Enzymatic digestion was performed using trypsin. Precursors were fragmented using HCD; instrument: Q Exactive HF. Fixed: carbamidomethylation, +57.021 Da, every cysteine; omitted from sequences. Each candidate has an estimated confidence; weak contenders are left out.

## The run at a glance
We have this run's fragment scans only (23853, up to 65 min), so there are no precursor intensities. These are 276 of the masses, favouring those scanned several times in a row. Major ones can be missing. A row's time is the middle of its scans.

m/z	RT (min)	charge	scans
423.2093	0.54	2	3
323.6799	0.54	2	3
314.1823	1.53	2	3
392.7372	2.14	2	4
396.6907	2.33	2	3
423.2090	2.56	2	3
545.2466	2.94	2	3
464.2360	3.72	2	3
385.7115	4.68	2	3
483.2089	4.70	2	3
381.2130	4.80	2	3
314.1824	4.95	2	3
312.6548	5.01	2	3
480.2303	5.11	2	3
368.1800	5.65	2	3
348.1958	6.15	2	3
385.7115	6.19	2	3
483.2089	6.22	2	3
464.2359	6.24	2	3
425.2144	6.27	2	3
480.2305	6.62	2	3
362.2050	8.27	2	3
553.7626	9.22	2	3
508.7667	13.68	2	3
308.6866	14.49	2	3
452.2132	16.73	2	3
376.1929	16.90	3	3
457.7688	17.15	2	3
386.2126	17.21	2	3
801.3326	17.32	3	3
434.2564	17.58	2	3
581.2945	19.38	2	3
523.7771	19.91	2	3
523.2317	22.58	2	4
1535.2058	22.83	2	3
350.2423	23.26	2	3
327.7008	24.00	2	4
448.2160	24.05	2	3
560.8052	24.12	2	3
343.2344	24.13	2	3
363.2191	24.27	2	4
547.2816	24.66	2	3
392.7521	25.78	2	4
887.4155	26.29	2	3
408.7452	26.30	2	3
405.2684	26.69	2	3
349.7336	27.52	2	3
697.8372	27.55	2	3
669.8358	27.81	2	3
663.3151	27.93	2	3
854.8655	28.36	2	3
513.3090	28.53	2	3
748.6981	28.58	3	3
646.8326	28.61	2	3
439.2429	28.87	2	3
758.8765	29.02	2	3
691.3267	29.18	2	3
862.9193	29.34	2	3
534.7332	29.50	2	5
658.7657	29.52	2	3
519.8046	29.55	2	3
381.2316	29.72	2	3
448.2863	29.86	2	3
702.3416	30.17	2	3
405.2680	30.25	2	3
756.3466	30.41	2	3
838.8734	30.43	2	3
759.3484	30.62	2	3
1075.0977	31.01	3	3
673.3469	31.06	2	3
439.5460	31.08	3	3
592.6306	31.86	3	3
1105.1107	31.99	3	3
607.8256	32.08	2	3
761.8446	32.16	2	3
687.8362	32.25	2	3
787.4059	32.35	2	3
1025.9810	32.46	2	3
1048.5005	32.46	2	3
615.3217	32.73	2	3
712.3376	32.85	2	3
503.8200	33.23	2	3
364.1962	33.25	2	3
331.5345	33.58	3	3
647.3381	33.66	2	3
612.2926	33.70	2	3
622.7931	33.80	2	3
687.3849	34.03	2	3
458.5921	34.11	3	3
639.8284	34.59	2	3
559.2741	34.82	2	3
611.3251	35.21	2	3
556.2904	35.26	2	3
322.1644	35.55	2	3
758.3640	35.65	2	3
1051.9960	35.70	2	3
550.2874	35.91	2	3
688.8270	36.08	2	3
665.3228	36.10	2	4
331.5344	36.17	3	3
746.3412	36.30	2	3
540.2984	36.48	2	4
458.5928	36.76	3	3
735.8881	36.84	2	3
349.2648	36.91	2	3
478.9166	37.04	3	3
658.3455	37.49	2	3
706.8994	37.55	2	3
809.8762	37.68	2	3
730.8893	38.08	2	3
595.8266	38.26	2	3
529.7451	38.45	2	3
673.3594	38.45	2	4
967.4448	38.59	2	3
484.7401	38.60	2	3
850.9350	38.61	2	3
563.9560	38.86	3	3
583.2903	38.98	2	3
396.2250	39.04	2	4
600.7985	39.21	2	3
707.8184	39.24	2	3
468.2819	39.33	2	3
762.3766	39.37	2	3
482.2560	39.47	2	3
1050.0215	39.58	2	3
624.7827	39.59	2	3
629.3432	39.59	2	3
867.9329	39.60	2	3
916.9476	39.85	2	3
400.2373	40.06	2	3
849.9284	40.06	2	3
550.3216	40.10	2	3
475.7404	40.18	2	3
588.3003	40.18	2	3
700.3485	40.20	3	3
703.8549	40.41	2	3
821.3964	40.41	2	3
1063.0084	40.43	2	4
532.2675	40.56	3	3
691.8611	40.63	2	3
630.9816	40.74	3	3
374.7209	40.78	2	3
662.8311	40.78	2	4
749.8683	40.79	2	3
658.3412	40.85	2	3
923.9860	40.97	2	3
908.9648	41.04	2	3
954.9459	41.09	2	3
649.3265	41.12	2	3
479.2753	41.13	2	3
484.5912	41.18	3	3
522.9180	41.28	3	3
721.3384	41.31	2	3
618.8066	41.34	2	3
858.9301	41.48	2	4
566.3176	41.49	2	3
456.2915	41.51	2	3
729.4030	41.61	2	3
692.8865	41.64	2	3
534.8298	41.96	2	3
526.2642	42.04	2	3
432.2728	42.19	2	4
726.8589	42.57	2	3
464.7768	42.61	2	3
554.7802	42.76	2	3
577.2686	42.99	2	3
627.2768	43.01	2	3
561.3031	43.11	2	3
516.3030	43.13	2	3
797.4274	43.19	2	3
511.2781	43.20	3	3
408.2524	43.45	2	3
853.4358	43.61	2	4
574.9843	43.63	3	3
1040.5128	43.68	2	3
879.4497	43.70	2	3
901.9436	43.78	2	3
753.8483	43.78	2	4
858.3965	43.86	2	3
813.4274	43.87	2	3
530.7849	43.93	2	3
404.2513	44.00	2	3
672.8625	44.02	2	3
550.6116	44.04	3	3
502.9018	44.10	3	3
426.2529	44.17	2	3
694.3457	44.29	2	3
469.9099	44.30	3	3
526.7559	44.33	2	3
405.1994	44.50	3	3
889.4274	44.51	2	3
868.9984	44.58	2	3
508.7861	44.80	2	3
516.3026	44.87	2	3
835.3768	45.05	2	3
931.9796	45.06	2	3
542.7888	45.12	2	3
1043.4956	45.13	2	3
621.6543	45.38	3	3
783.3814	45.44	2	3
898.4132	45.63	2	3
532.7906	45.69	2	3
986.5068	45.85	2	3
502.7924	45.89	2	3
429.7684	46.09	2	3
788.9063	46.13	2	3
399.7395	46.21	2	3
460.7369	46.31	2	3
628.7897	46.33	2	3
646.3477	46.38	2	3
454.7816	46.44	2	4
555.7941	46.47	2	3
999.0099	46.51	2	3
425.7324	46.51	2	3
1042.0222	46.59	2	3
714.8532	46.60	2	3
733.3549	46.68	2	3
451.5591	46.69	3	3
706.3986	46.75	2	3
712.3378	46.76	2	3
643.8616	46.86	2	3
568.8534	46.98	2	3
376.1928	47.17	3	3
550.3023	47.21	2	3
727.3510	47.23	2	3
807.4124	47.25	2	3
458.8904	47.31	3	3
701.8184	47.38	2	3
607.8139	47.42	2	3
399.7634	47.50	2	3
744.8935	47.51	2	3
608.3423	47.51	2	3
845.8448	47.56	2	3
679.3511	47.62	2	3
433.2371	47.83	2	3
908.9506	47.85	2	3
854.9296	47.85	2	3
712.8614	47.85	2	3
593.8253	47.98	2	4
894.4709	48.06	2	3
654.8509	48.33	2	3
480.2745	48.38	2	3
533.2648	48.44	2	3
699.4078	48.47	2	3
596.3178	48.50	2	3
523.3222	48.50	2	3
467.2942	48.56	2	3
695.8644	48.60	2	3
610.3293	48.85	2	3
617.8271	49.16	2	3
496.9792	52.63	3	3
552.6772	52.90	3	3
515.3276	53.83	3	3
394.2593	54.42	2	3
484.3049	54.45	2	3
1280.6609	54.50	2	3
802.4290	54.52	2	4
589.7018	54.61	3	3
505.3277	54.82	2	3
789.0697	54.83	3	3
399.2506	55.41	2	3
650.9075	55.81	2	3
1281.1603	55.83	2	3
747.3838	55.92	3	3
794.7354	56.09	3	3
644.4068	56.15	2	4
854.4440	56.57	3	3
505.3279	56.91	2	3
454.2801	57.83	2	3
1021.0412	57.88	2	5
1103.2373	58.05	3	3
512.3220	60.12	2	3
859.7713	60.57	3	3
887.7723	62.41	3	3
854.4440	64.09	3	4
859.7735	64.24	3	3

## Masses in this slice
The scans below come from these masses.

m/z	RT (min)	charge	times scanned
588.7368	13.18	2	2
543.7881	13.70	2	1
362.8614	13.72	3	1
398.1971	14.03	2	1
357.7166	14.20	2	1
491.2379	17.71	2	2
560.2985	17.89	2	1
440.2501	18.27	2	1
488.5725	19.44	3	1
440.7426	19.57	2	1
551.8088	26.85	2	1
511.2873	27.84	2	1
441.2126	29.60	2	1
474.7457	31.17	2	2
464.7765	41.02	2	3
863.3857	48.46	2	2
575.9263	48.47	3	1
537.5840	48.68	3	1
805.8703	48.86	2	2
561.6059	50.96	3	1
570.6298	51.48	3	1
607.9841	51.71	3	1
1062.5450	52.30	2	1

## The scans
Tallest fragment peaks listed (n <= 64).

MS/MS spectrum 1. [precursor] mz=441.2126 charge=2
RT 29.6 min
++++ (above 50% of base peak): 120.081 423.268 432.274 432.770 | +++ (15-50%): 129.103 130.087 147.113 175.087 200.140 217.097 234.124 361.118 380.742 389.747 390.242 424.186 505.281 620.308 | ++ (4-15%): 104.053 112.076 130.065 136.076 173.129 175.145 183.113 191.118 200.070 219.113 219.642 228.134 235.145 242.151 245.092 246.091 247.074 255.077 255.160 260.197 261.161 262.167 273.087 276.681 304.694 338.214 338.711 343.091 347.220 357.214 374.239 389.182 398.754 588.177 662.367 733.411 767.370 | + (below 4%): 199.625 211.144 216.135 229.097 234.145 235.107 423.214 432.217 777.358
Assigned peaks:
- y1 +K, 147.113
- y2 +I, 260.197
- y3 +N, 374.239
- y4 +M, 505.281
- y5 +D, 620.308
- y6 +F, 767.370
- y1-H2O, 129.103
- y1-NH3, 130.087
- y3-NH3, 357.214
- b2-NH3, 245.092
- a2, 234.124
- int. DMN, 361.118
- Imm-M, 104.053
- Imm-F, 120.081
Candidate sequences:
- NFDMNIK	confident

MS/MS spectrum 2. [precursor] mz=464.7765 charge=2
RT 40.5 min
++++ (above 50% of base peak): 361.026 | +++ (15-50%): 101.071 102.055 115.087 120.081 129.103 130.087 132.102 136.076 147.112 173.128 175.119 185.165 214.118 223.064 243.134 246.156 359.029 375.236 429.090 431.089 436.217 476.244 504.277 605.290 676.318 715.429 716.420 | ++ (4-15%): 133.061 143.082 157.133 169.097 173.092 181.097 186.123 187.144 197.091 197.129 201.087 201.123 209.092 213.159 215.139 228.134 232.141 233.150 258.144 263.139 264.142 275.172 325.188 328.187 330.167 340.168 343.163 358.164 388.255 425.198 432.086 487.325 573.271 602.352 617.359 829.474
Assigned peaks:
- y1 +K, 147.112
- y2 +Q, 275.172
- y3 +L, 388.255
- y4 +V, 487.325
- y5 +D, 602.352
- y6 +L, 715.429
- y7 +N, 829.474
- b2 +VN, 214.118
- y1-H2O, 129.103
- y1-NH3, 130.087
- y2-NH3, 258.144
- b2-NH3, 197.091
- b4-NH3, 425.198
- a2, 186.123
- Imm-Q, 101.071
Candidate sequences:
- VNLDVLQK	confident

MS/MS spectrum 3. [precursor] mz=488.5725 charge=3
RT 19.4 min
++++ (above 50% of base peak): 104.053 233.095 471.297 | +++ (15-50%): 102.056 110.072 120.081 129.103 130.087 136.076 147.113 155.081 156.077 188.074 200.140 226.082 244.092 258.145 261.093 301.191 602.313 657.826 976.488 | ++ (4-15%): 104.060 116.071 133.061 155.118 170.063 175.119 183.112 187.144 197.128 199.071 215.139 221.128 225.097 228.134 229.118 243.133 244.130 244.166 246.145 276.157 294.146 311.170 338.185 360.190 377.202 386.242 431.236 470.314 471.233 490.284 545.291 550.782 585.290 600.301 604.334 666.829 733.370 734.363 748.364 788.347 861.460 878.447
Assigned peaks:
- y1 +K, 147.113
- y2 +E, 276.157
- y3 +T, 377.202
- y4 +L, 490.284
- y5 +N, 604.334
- y6 +E, 733.370
- y7 +K, 861.460
- y7++, 431.236
- y8 +D, 976.488
- y9++ +L, 545.291
- y10++ +N, 602.313
- y11++ +E, 666.829
- b2 +ME, 261.093
- y1-H2O, 129.103
- y1-NH3, 130.087
- y2-H2O, 258.145
- y11-H2O++, 657.826
- a2, 233.095
- Imm-E, 102.056
- Imm-M, 104.053
Candidate sequences:
- MENLDKENLTEK	confident

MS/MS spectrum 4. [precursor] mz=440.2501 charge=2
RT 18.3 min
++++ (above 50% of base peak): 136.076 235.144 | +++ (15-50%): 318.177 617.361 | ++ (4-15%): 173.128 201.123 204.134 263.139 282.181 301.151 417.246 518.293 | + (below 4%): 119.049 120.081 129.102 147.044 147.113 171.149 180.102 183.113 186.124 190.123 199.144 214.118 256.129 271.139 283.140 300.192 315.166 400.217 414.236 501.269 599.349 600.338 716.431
Assigned peaks:
- y1 +K, 147.113
- y2 +G, 204.134
- y3 +N, 318.177
- y4 +V, 417.246
- y5 +T, 518.293
- y6 +V, 617.361
- y7 +V, 716.431
- b2 +YV, 263.139
- y1-H2O, 129.102
- y2-H2O, 186.124
- y3-NH3, 301.151
- y4-NH3, 400.217
- y5-NH3, 501.269
- y6-H2O, 599.349
- y6-NH3, 600.338
- a2, 235.144
- int. VV-CO, 171.149
- int. VT-CO, 173.128
- int. VT-H2O, 183.113
- int. VV, 199.144
- int. VT, 201.123
- int. VN, 214.118
- int. VNG, 271.139
- int. VVT-H2O, 282.181
- int. VVT, 300.192
- int. TVN, 315.166
- int. VTVN, 414.236
- Imm-Y, 136.076
Candidate sequences:
- YVVTVNGK	confident

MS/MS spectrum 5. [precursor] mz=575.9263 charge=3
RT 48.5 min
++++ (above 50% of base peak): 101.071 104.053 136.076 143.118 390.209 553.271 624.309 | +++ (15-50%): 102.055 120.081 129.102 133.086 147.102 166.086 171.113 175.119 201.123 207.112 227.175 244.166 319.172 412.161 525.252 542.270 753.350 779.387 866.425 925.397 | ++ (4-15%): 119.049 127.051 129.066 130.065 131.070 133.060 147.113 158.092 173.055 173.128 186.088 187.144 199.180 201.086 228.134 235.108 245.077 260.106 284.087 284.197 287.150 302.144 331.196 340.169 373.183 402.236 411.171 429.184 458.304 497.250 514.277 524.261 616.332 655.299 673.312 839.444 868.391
Assigned peaks:
- y1 +R, 175.119
- y3 +GS, 319.172
- y4 +A, 390.209
- y5 +Y, 553.271
- y6 +A, 624.309
- y7 +E, 753.350
- y9 +GD, 925.397
- b4, 429.184
- b5 +L, 542.270
- b6 +M, 673.312
- y1-NH3, 158.092
- y3-NH3, 302.144
- y4-NH3, 373.183
- b4-NH3, 412.161
- b5-H2O, 524.261
- b6-H2O, 655.299
- a1, 101.071
- a2, 287.150
- a5, 514.277
- int. AG, 129.066
- int. GL-CO, 143.118
- int. GL, 171.113
- int. GD, 173.055
- int. QG, 186.088
- int. EA, 201.086
- int. AY-CO, 207.112
- int. GGL, 228.134
- int. AY, 235.108
- int. DE, 245.077
- int. MQ, 260.106
- Imm-E, 102.055
- Imm-M, 104.053
- Imm-Y, 136.076
Candidate sequences:
- QWGGLMQGDEAYAGSR	confident

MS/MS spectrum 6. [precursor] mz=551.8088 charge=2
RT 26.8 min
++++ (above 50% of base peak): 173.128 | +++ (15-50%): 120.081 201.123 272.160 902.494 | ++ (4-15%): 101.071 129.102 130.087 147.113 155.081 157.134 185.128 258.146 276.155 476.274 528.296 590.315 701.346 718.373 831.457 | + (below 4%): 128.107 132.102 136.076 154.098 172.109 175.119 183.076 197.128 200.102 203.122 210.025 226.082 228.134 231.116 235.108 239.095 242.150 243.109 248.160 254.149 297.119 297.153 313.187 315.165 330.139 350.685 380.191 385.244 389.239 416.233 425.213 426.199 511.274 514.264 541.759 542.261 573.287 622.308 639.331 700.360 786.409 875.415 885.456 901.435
Assigned peaks:
- y1 +K, 147.113
- y2 +E, 276.155
- y3 +I, 389.239
- y4 +S, 476.274
- y5 +N, 590.315
- y6 +Q, 718.373
- y7 +L, 831.457
- y7++, 416.233
- y8 +A, 902.494
- b2 +SL, 201.123
- b3 +A, 272.160
- b4 +L, 385.244
- y1-H2O, 129.102
- y1-NH3, 130.087
- y2-H2O, 258.146
- y5-NH3, 573.287
- y6-H2O, 700.360
- y6-NH3, 701.346
- y6-H2O++, 350.685
- b3-H2O, 254.149
- a2, 173.128
- int. LA-CO, 157.134
- int. LA, 185.128
- int. LQ, 242.150
- int. QN, 243.109
- int. ALQ, 313.187
- int. NSI, 315.165
- int. QNS, 330.139
- Imm-Q, 101.071
Candidate sequences:
- SLALQNSIEK	confident

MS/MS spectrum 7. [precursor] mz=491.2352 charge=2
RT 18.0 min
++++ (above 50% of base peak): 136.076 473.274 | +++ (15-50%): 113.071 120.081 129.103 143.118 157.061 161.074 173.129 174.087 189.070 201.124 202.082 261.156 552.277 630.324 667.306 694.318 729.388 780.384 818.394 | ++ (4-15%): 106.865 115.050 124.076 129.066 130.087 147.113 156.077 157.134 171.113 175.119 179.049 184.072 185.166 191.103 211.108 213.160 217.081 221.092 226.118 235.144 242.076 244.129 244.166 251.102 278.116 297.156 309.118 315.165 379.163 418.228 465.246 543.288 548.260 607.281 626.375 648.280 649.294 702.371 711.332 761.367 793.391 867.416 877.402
Assigned peaks:
- y1 +K, 147.113
- y2 +N, 261.156
- y4 +GF, 465.246
- y5 +S, 552.277
- y6 +D, 667.306
- y7 +I, 780.384
- y8 +S, 867.416
- b2 +NS, 202.082
- b3 +I, 315.165
- y1-H2O, 129.103
- y1-NH3, 130.087
- y2-NH3, 244.129
- y6-H2O, 649.294
- b2-H2O, 184.072
- b3-H2O, 297.156
- a2, 174.087
- Imm-F, 120.081
Candidate sequences:
- NSIDSGFNK	confident

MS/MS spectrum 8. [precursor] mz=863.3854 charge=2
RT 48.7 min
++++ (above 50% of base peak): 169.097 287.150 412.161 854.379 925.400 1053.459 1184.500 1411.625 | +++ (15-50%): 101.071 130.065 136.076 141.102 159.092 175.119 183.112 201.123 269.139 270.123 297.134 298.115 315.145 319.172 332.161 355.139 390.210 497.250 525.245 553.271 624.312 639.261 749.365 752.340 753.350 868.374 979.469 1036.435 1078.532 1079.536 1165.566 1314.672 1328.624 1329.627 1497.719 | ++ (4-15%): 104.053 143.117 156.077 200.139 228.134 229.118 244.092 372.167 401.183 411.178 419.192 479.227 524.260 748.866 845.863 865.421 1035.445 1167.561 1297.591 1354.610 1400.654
The same neutral mass as scan 5, at another charge and at about the same time. Shared peaks include scan 5's y1, y3, y4, y5, y6, y7 and y9.
Assigned peaks:
- y1 +R, 175.119
- y3 +GS, 319.172
- y4 +A, 390.210
- y5 +Y, 553.271
- y6 +A, 624.312
- y7 +E, 753.350
- y8 +D, 868.374
- y9 +G, 925.400
- y10 +Q, 1053.459
- y11 +M, 1184.500
- y12 +L, 1297.591
- y13 +G, 1354.610
- y14 +G, 1411.625
- b2 +QW, 315.145
- b3 +G, 372.167
- y10-H2O, 1035.445
- y10-NH3, 1036.435
- b2-H2O, 297.134
- b2-NH3, 298.115
- b3-NH3, 355.139
- b4-H2O, 411.178
- b4-NH3, 412.161
- b5-H2O, 524.260
- b5-NH3, 525.245
- a1, 101.071
- a2, 287.150
- parent-H2O++, 854.379
- int. GGL, 228.134
- Imm-M, 104.053
- Imm-Y, 136.076
- Imm-W, 159.092
Candidate sequences:
- QWGGLMQGDEAYAGSR	confident

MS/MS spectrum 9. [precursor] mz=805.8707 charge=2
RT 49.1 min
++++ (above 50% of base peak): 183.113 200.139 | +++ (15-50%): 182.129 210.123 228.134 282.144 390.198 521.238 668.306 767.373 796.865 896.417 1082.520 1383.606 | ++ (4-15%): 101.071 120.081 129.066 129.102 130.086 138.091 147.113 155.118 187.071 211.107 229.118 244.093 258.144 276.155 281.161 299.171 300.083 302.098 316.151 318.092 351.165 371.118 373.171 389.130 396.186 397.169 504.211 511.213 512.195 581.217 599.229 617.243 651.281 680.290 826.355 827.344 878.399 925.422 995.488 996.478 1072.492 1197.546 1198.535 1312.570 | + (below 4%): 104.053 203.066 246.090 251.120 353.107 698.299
Assigned peaks:
- y1 +K, 147.113
- y2 +E, 276.155
- y3 +N, 390.198
- y4 +M, 521.238
- y5 +F, 668.306
- y6 +V, 767.373
- y7 +E, 896.417
- y8 +V, 995.488
- y9 +S, 1082.520
- y10 +D, 1197.546
- y11 +D, 1312.570
- y12 +A, 1383.606
- b2 +QV, 228.134
- b3 +A, 299.171
- y1-H2O, 129.102
- y1-NH3, 130.086
- y2-H2O, 258.144
- y3-NH3, 373.171
- y4-NH3, 504.211
- y5-NH3, 651.281
- y7-H2O, 878.399
- b2-H2O, 210.123
- b2-NH3, 211.107
- b3-H2O, 281.161
- b3-NH3, 282.144
- b4-H2O, 396.186
- b4-NH3, 397.169
- b5-H2O, 511.213
- b5-NH3, 512.195
- b6-NH3, 599.229
- b7-NH3, 698.299
- b8-H2O, 826.355
- b8-NH3, 827.344
- b9-H2O, 925.422
- b10-H2O, 1072.492
- a1, 101.071
- a2, 200.139
- parent-H2O++, 796.865
- int. AD, 187.071
- int. DS, 203.066
- int. VE, 229.118
- int. NE, 244.093
- int. MN, 246.090
- int. DDS-H2O, 300.083
- int. ADD, 302.098
- int. SVE, 316.151
- int. DDS, 318.092
- int. ADDS, 389.130
- Imm-M, 104.053
- Imm-F, 120.081
Candidate sequences:
- QVADDSVEVFMNEK	confident

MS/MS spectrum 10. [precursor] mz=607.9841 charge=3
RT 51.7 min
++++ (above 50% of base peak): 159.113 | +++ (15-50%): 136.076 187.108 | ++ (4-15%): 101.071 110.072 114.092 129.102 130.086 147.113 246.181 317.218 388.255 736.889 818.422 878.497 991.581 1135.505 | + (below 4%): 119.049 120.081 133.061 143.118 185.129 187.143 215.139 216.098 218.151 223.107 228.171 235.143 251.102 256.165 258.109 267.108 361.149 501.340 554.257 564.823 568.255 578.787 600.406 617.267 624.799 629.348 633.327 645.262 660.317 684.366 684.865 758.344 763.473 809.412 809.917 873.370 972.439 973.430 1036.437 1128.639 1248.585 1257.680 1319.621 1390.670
Assigned peaks:
- y1 +K, 147.113
- y2 +V, 246.181
- y3 +A, 317.218
- y3++, 159.113
- y4 +A, 388.255
- y5 +I, 501.340
- y6 +V, 600.406
- y7 +Y, 763.473
- y8 +D, 878.497
- y9 +L, 991.581
- y10 +H, 1128.639
- y10++, 564.823
- y11 +E, 1257.680
- y11++, 629.348
- y13++ +SQ, 736.889
- y14++ +Y, 818.422
- b2 +SV, 187.108
- y1-H2O, 129.102
- y1-NH3, 130.086
- y2-H2O, 228.171
- y12-H2O++, 684.366
- y12-NH3++, 684.865
- y14-H2O++, 809.412
- int. IA, 185.129
- int. SQ, 216.098
- int. YS-CO, 223.107
- int. YS, 251.102
- int. IAA, 256.165
- int. QE, 258.109
- int. EH, 267.108
- Imm-Q, 101.071
- Imm-H, 110.072
- Imm-Y, 136.076
- y14-H2O++ iso1, 809.917
Candidate sequences:
- SVYSQEHLDYVIAAVK	confident

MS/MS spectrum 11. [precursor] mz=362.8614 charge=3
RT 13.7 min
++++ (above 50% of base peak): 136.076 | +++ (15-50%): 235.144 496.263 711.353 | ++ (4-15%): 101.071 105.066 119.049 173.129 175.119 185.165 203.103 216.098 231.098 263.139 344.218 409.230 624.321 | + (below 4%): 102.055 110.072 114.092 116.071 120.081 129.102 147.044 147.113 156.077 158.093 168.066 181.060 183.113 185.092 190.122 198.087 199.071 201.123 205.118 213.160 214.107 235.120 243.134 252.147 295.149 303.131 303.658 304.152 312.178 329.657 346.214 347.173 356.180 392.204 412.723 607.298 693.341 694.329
Assigned peaks:
- y1 +R, 175.119
- y2 +H, 312.178
- y3 +P, 409.230
- y3++, 205.118
- y4 +S, 496.263
- y5 +Q, 624.321
- y6 +S, 711.353
- y6++, 356.180
- y7++ +I, 412.723
- b2 +YV, 263.139
- y1-NH3, 158.093
- y2-NH3, 295.149
- y3-NH3, 392.204
- y5-NH3, 607.298
- y5-H2O++, 303.658
- y5-NH3++, 304.152
- y6-H2O, 693.341
- y6-NH3, 694.329
- y6-H2O++, 347.173
- a2, 235.144
- int. IS-CO, 173.129
- int. IS-H2O, 183.113
- int. SP, 185.092
- int. VI-CO, 185.165
- int. SQ-H2O, 198.087
- int. IS, 201.123
- int. VI, 213.160
- int. SQ, 216.098
- int. PH, 235.120
- int. SQS, 303.131
- Imm-Q, 101.071
- Imm-H, 110.072
- Imm-Y, 136.076
Candidate sequences:
- YVISQSPHR	confident

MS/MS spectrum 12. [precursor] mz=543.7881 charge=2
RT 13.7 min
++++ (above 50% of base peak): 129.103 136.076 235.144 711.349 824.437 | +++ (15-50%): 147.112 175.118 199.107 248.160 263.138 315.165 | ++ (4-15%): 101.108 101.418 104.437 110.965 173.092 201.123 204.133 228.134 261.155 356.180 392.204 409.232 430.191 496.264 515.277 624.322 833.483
The same neutral mass as scan 11, in a different charge state and at about the same time. Recurring here: that scan's b2, y1, y3, y4, y5, y6 and y6++.
Assigned peaks:
- y1 +R, 175.118
- y3 +PH, 409.232
- y4 +S, 496.264
- y5 +Q, 624.322
- y6 +S, 711.349
- y6++, 356.180
- y7 +I, 824.437
- b2 +YV, 263.138
- y3-NH3, 392.204
- a2, 235.144
- int. IS, 201.123
- Imm-Y, 136.076
Candidate sequences:
- YVISQSPHR	confident

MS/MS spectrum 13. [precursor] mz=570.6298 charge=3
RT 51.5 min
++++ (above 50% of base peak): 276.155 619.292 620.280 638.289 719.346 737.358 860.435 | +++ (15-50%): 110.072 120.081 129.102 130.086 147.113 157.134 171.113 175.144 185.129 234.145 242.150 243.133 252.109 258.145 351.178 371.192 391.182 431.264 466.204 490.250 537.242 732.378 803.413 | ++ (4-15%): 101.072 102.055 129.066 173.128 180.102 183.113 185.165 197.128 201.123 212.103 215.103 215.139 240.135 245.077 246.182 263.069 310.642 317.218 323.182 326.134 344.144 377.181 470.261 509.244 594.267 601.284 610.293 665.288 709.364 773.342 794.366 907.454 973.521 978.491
Assigned peaks:
- y1 +K, 147.113
- y2 +E, 276.155
- y3 +D, 391.182
- y4 +V, 490.250
- y5 +E, 619.292
- y6 +L, 732.378
- y7 +A, 803.413
- y8 +G, 860.435
- y9 +L, 973.521
- b3 +GGH, 252.109
- b4 +V, 351.178
- b5 +D, 466.204
- b6 +A, 537.242
- b7 +T, 638.289
- b8 +V, 737.358
- b11 +LGA, 978.491
- y1-H2O, 129.102
- y1-NH3, 130.086
- y2-H2O, 258.145
- y5-H2O, 601.284
- b7-H2O, 620.280
- b7-H2O++, 310.642
- b8-H2O, 719.346
- a4, 323.182
- a6, 509.244
- a7, 610.293
- a8, 709.364
- int. GA-CO, 101.072
- int. GA, 129.066
- int. AL-CO, 157.134
- int. LG, 171.113
- int. TV-CO, 173.128
- int. TV-H2O, 183.113
- int. AL, 185.129
- int. TV, 201.123
- int. VD, 215.103
- int. LE-CO, 215.139
- int. LGA, 242.150
- int. LE, 243.133
- int. DE, 245.077
- int. EVD-H2O, 326.134
- int. EVD, 344.144
- int. GALE, 371.192
- Imm-E, 102.055
- Imm-H, 110.072
Candidate sequences:
- GGHVDATVLGALEVDEK	confident

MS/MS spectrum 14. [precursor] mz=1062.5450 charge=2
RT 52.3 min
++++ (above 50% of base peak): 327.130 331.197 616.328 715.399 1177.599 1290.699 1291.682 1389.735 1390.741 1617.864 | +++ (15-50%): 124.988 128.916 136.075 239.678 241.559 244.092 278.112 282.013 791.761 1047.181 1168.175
Assigned peaks:
- y3 +PSK, 331.197
- y6 +GLD, 616.328
- y7 +V, 715.399
- y11, 1177.599
- y12 +L, 1290.699
- y13 +V, 1389.735
- b2 +EN, 244.092
- b3-H2O, 327.130
- int. YN, 278.112
- Imm-Y, 136.075
- y13 iso1, 1390.741
Candidate sequences:
- ENTYNIVLDYLAVGLDPSK	fairly confident

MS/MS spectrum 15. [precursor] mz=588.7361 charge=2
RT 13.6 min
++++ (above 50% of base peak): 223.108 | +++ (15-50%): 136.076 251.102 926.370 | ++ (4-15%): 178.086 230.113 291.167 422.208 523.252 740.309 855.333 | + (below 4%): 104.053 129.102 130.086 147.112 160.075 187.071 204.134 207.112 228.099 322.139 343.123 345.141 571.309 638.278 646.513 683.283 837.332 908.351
Assigned peaks:
- y1 +K, 147.112
- y2 +G, 204.134
- y3 +S, 291.167
- y4 +M, 422.208
- y5 +T, 523.252
- y6 +C, 683.283
- y7 +G, 740.309
- y8 +D, 855.333
- y9 +A, 926.370
- b2 +SY, 251.102
- b3 +A, 322.139
- y1-H2O, 129.102
- y1-NH3, 130.086
- y8-H2O, 837.332
- y9-H2O, 908.351
- a2, 223.108
- int. AD, 187.071
- Imm-M, 104.053
- Imm-Y, 136.076
Candidate sequences:
- SYADGCTMSGK	confident

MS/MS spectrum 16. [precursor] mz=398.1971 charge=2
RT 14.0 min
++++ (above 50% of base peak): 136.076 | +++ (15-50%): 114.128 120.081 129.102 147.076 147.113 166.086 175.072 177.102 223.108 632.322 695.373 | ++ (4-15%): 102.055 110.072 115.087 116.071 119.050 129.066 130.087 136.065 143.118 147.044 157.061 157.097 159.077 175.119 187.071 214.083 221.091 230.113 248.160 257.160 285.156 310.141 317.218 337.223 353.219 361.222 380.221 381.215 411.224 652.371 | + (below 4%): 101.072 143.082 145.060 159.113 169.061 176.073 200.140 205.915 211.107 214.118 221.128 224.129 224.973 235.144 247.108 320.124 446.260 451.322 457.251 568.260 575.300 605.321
Assigned peaks:
- y1 +K, 147.113
- y3 +GL, 317.218
- y4 +E, 446.260
- y5 +E, 575.300
- y6 +G, 632.322
- b2 +YG, 221.091
- y1-H2O, 129.102
- y1-NH3, 130.087
- Imm-E, 102.055
- Imm-Y, 136.076
Candidate sequences:
- YGEEGLK	fairly confident

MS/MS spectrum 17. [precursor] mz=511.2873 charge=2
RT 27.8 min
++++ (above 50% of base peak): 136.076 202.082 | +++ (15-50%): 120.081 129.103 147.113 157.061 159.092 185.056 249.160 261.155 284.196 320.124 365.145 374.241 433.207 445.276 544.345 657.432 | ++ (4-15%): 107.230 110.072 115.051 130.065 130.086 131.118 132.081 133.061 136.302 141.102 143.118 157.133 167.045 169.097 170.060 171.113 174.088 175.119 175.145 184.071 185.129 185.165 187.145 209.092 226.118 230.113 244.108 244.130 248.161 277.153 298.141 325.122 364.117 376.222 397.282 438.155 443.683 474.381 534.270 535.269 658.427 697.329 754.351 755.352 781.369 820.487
Assigned peaks:
- y1 +K, 147.113
- y2 +N, 261.155
- y3 +I, 374.241
- y4 +A, 445.276
- y5 +V, 544.345
- y6 +I, 657.432
- y7 +Y, 820.487
- b2 +SN, 202.082
- b3 +Y, 365.145
- y1-H2O, 129.103
- y1-NH3, 130.086
- y2-NH3, 244.130
- b2-H2O, 184.071
- b2-NH3, 185.056
- a2, 174.088
- int. VA-CO, 143.118
- int. AI-CO, 157.133
- int. VA, 171.113
- int. AI, 185.129
- int. YI-CO, 249.160
- int. YI, 277.153
- int. IVA, 284.196
- int. YIV, 376.222
- int. IVAI, 397.282
- Imm-Y, 136.076
Candidate sequences:
- SNYIVAINK	confident

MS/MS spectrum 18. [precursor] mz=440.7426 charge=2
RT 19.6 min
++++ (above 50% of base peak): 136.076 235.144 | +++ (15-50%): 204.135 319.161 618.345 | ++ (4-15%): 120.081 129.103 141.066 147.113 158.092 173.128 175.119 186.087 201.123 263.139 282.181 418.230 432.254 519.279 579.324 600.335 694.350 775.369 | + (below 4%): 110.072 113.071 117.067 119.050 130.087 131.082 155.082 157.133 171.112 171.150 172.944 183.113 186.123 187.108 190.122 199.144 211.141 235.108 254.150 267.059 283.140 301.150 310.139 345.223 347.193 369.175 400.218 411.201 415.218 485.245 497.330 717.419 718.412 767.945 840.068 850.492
Against scan 4, this peptide measures about 0.99 Da heavier. The peaks in common include that scan's b2, y1 and y2. Moved by the same mass: scan 4's y3 to 319.161, y4 to 418.230, y5 to 519.279, y6 to 618.345, y7 to 717.419.
Assigned peaks:
- y1 +K, 147.113
- y2 +G, 204.135
- y3 +N(deam), 319.161
- y4 +V, 418.230
- y5 +T, 519.279
- y6 +V, 618.345
- y7 +V, 717.419
- b2 +YV, 263.139
- y1-H2O, 129.103
- y1-NH3, 130.087
- y2-H2O, 186.123
- y2-NH3, 187.108
- y3-H2O, 301.150
- y4-H2O, 400.218
- y6-H2O, 600.335
- a2, 235.144
- int. VV-CO, 171.150
- int. VT-CO, 173.128
- int. VT-H2O, 183.113
- int. VV, 199.144
- int. VT, 201.123
- int. VTVN(deam), 415.218
- Imm-Y, 136.076
Candidate sequences:
- YVVTVN(deam)GK	confident

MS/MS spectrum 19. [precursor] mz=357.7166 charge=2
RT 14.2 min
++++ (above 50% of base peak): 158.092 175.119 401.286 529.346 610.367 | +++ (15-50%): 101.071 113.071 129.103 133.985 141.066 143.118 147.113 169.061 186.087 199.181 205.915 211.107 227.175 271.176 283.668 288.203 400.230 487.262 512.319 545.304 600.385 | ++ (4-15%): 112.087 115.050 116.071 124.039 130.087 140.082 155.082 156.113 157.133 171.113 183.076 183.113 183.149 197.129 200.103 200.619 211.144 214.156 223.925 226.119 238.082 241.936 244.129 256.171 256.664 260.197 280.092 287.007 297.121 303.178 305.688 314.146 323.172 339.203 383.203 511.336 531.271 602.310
Assigned peaks:
- y1 +R, 175.119
- y2 +L, 288.203
- y3 +L, 401.286
- y5 +AG, 529.346
- y6 +A, 600.385
- b2 +NA, 186.087
- b4 +AG, 314.146
- y2-NH3, 271.176
- y5-NH3, 512.319
- y5-NH3++, 256.664
- b2-NH3, 169.061
- b4-NH3, 297.121
- a2, 158.092
- int. GL-CO, 143.118
- int. GL, 171.113
- int. LL-CO, 199.181
- int. AAG, 200.103
- int. LL, 227.175
- Imm-R-NH3, 112.087
Candidate sequences:
- NAAGLLR	fairly confident

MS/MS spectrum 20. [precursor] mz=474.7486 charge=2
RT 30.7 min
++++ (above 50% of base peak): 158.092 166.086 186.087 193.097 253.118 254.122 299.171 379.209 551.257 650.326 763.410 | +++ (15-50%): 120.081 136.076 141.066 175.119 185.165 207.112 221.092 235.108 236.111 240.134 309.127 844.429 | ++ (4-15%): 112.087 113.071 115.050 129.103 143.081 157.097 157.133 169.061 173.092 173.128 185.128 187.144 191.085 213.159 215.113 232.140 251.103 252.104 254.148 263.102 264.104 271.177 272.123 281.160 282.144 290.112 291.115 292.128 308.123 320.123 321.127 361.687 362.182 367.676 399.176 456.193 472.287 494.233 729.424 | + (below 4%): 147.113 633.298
Assigned peaks:
- y1 +R, 175.119
- y2 +G, 232.140
- y3 +F, 379.209
- y4 +D, 494.233
- y5 +G, 551.257
- y6 +V, 650.326
- y7 +L, 763.410
- b2 +NA, 186.087
- b3 +L, 299.171
- y2-NH3, 215.113
- y3-NH3, 362.182
- y6-NH3, 633.298
- b2-NH3, 169.061
- b3-H2O, 281.160
- b3-NH3, 282.144
- a2, 158.092
- a3, 271.177
- int. VG-CO, 129.103
- int. VG, 157.097
- int. AL-CO, 157.133
- int. AL, 185.128
- int. LV-CO, 185.165
- int. LV, 213.159
- int. DF-CO, 235.108
- int. DF, 263.102
- int. VGD, 272.123
- int. GDF, 320.123
- Imm-R-NH3, 112.087
- Imm-F, 120.081
Candidate sequences:
- NALVGDFGR	confident

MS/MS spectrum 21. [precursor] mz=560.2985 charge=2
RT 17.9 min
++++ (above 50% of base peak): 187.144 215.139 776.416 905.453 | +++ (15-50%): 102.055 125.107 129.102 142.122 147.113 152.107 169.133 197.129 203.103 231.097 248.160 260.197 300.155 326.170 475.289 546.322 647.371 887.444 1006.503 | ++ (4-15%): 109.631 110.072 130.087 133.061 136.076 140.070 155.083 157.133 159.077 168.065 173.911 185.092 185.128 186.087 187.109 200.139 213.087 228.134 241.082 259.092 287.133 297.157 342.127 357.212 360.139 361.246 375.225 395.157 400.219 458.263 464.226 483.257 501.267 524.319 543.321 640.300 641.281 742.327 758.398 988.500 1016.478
Assigned peaks:
- y1 +K, 147.113
- y2 +T, 248.160
- y3 +L, 361.246
- y4 +N, 475.289
- y5 +A, 546.322
- y6 +T, 647.371
- y7 +E, 776.416
- y8 +E, 905.453
- y9 +T, 1006.503
- b2 +LT, 215.139
- y1-H2O, 129.102
- y1-NH3, 130.087
- y4-NH3, 458.263
- y7-H2O, 758.398
- y8-H2O, 887.444
- y9-H2O, 988.500
- b2-H2O, 197.129
- b3-H2O, 326.170
- b7-NH3, 742.327
- a2, 187.144
- int. AN, 186.087
- int. NL-CO, 200.139
- int. TE-CO, 203.103
- int. TE-H2O, 213.087
- int. NL, 228.134
- int. TE, 231.097
- int. EE-H2O, 241.082
- int. EE, 259.092
- int. TAN, 287.133
- int. TEE-H2O, 342.127
- int. TEE, 360.139
- int. TANL, 400.219
- Imm-E, 102.055
Candidate sequences:
- LTEETANLTK	confident

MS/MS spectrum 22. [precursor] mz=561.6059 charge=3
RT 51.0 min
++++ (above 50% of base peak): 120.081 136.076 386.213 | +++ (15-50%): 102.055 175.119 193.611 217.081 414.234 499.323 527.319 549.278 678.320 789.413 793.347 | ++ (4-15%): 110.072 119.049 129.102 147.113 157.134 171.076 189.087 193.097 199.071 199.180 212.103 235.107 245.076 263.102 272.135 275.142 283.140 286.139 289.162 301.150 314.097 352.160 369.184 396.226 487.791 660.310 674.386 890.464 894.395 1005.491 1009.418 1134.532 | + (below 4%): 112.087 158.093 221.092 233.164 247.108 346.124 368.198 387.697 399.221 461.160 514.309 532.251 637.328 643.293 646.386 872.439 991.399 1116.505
Assigned peaks:
- y1 +R, 175.119
- y2 +N, 289.162
- y3 +P, 386.213
- y3++, 193.611
- y4 +Y, 549.278
- y4++, 275.142
- y5 +E, 678.320
- y6 +D, 793.347
- y7 +T, 894.395
- y8 +D, 1009.418
- b3 +KGD, 301.150
- b4 +I, 414.234
- b5 +I, 527.319
- b6 +F, 674.386
- b7 +D, 789.413
- b8 +T, 890.464
- b9 +D, 1005.491
- b10 +E, 1134.532
- y1-NH3, 158.093
- y2-NH3, 272.135
- y3-NH3, 369.184
- y4-NH3, 532.251
- y5-H2O, 660.310
- b3-H2O, 283.140
- b4-H2O, 396.226
- a5, 499.323
- int. DT-CO, 189.087
- int. DT-H2O, 199.071
- int. PN, 212.103
- int. DT, 217.081
- int. FD-CO, 235.107
- int. DE, 245.076
- int. FD, 263.102
- int. GDI, 286.139
- int. TDE, 346.124
- int. GDII, 399.221
- Imm-E, 102.055
- Imm-R-NH3, 112.087
- Imm-F, 120.081
- Imm-Y, 136.076
Candidate sequences:
- KGDIIFDTDEYPNR	confident

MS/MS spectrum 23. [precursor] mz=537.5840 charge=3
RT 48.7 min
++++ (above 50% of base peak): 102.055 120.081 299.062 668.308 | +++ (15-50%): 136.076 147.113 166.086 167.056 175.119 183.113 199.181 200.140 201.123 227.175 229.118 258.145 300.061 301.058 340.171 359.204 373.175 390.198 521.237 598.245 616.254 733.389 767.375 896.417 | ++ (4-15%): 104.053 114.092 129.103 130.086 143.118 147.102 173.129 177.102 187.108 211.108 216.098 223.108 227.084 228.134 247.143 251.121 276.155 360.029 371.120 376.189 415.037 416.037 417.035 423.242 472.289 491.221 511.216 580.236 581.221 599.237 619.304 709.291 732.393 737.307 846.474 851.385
The same neutral mass as scan 9, in a different charge state and at about the same time. The peaks in common include that scan's b2, y1, y2, y3, y4, y5, y6 and y7.
Assigned peaks:
- y1 +K, 147.113
- y2 +E, 276.155
- y3 +N, 390.198
- y4 +M, 521.237
- y5 +F, 668.308
- y6 +V, 767.375
- y7 +E, 896.417
- b2 +QV, 228.134
- b6, 616.254
- y1-H2O, 129.103
- y1-NH3, 130.086
- y2-H2O, 258.145
- y3-NH3, 373.175
- b2-NH3, 211.108
- b5-H2O, 511.216
- b6-H2O, 598.245
- b6-NH3, 599.237
- a2, 200.140
- int. EVF, 376.189
- Imm-E, 102.055
- Imm-M, 104.053
- Imm-F, 120.081
Candidate sequences:
- QVADDSVEVFMNEK	confident

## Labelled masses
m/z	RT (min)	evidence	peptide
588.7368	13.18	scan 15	SYADGCTMSGK
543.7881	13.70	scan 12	YVISQSPHR
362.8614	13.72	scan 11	YVISQSPHR
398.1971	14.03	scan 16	YGEEGLK
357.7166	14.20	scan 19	NAAGLLR
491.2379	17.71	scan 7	NSIDSGFNK
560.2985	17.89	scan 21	LTEETANLTK
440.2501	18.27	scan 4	YVVTVNGK
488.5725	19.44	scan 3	MENLDKENLTEK
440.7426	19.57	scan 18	YVVTVN(deam)GK
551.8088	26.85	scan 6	SLALQNSIEK
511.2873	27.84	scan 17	SNYIVAINK
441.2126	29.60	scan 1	NFDMNIK
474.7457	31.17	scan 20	NALVGDFGR
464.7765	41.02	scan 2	VNLDVLQK
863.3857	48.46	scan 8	QWGGLMQGDEAYAGSR
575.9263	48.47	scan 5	QWGGLMQGDEAYAGSR
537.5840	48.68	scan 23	QVADDSVEVFMNEK
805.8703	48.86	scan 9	QVADDSVEVFMNEK
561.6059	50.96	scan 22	KGDIIFDTDEYPNR
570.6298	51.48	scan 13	GGHVDATVLGALEVDEK
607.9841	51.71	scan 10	SVYSQEHLDYVIAAVK
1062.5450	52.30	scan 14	ENTYNIVLDYLAVGLDPSK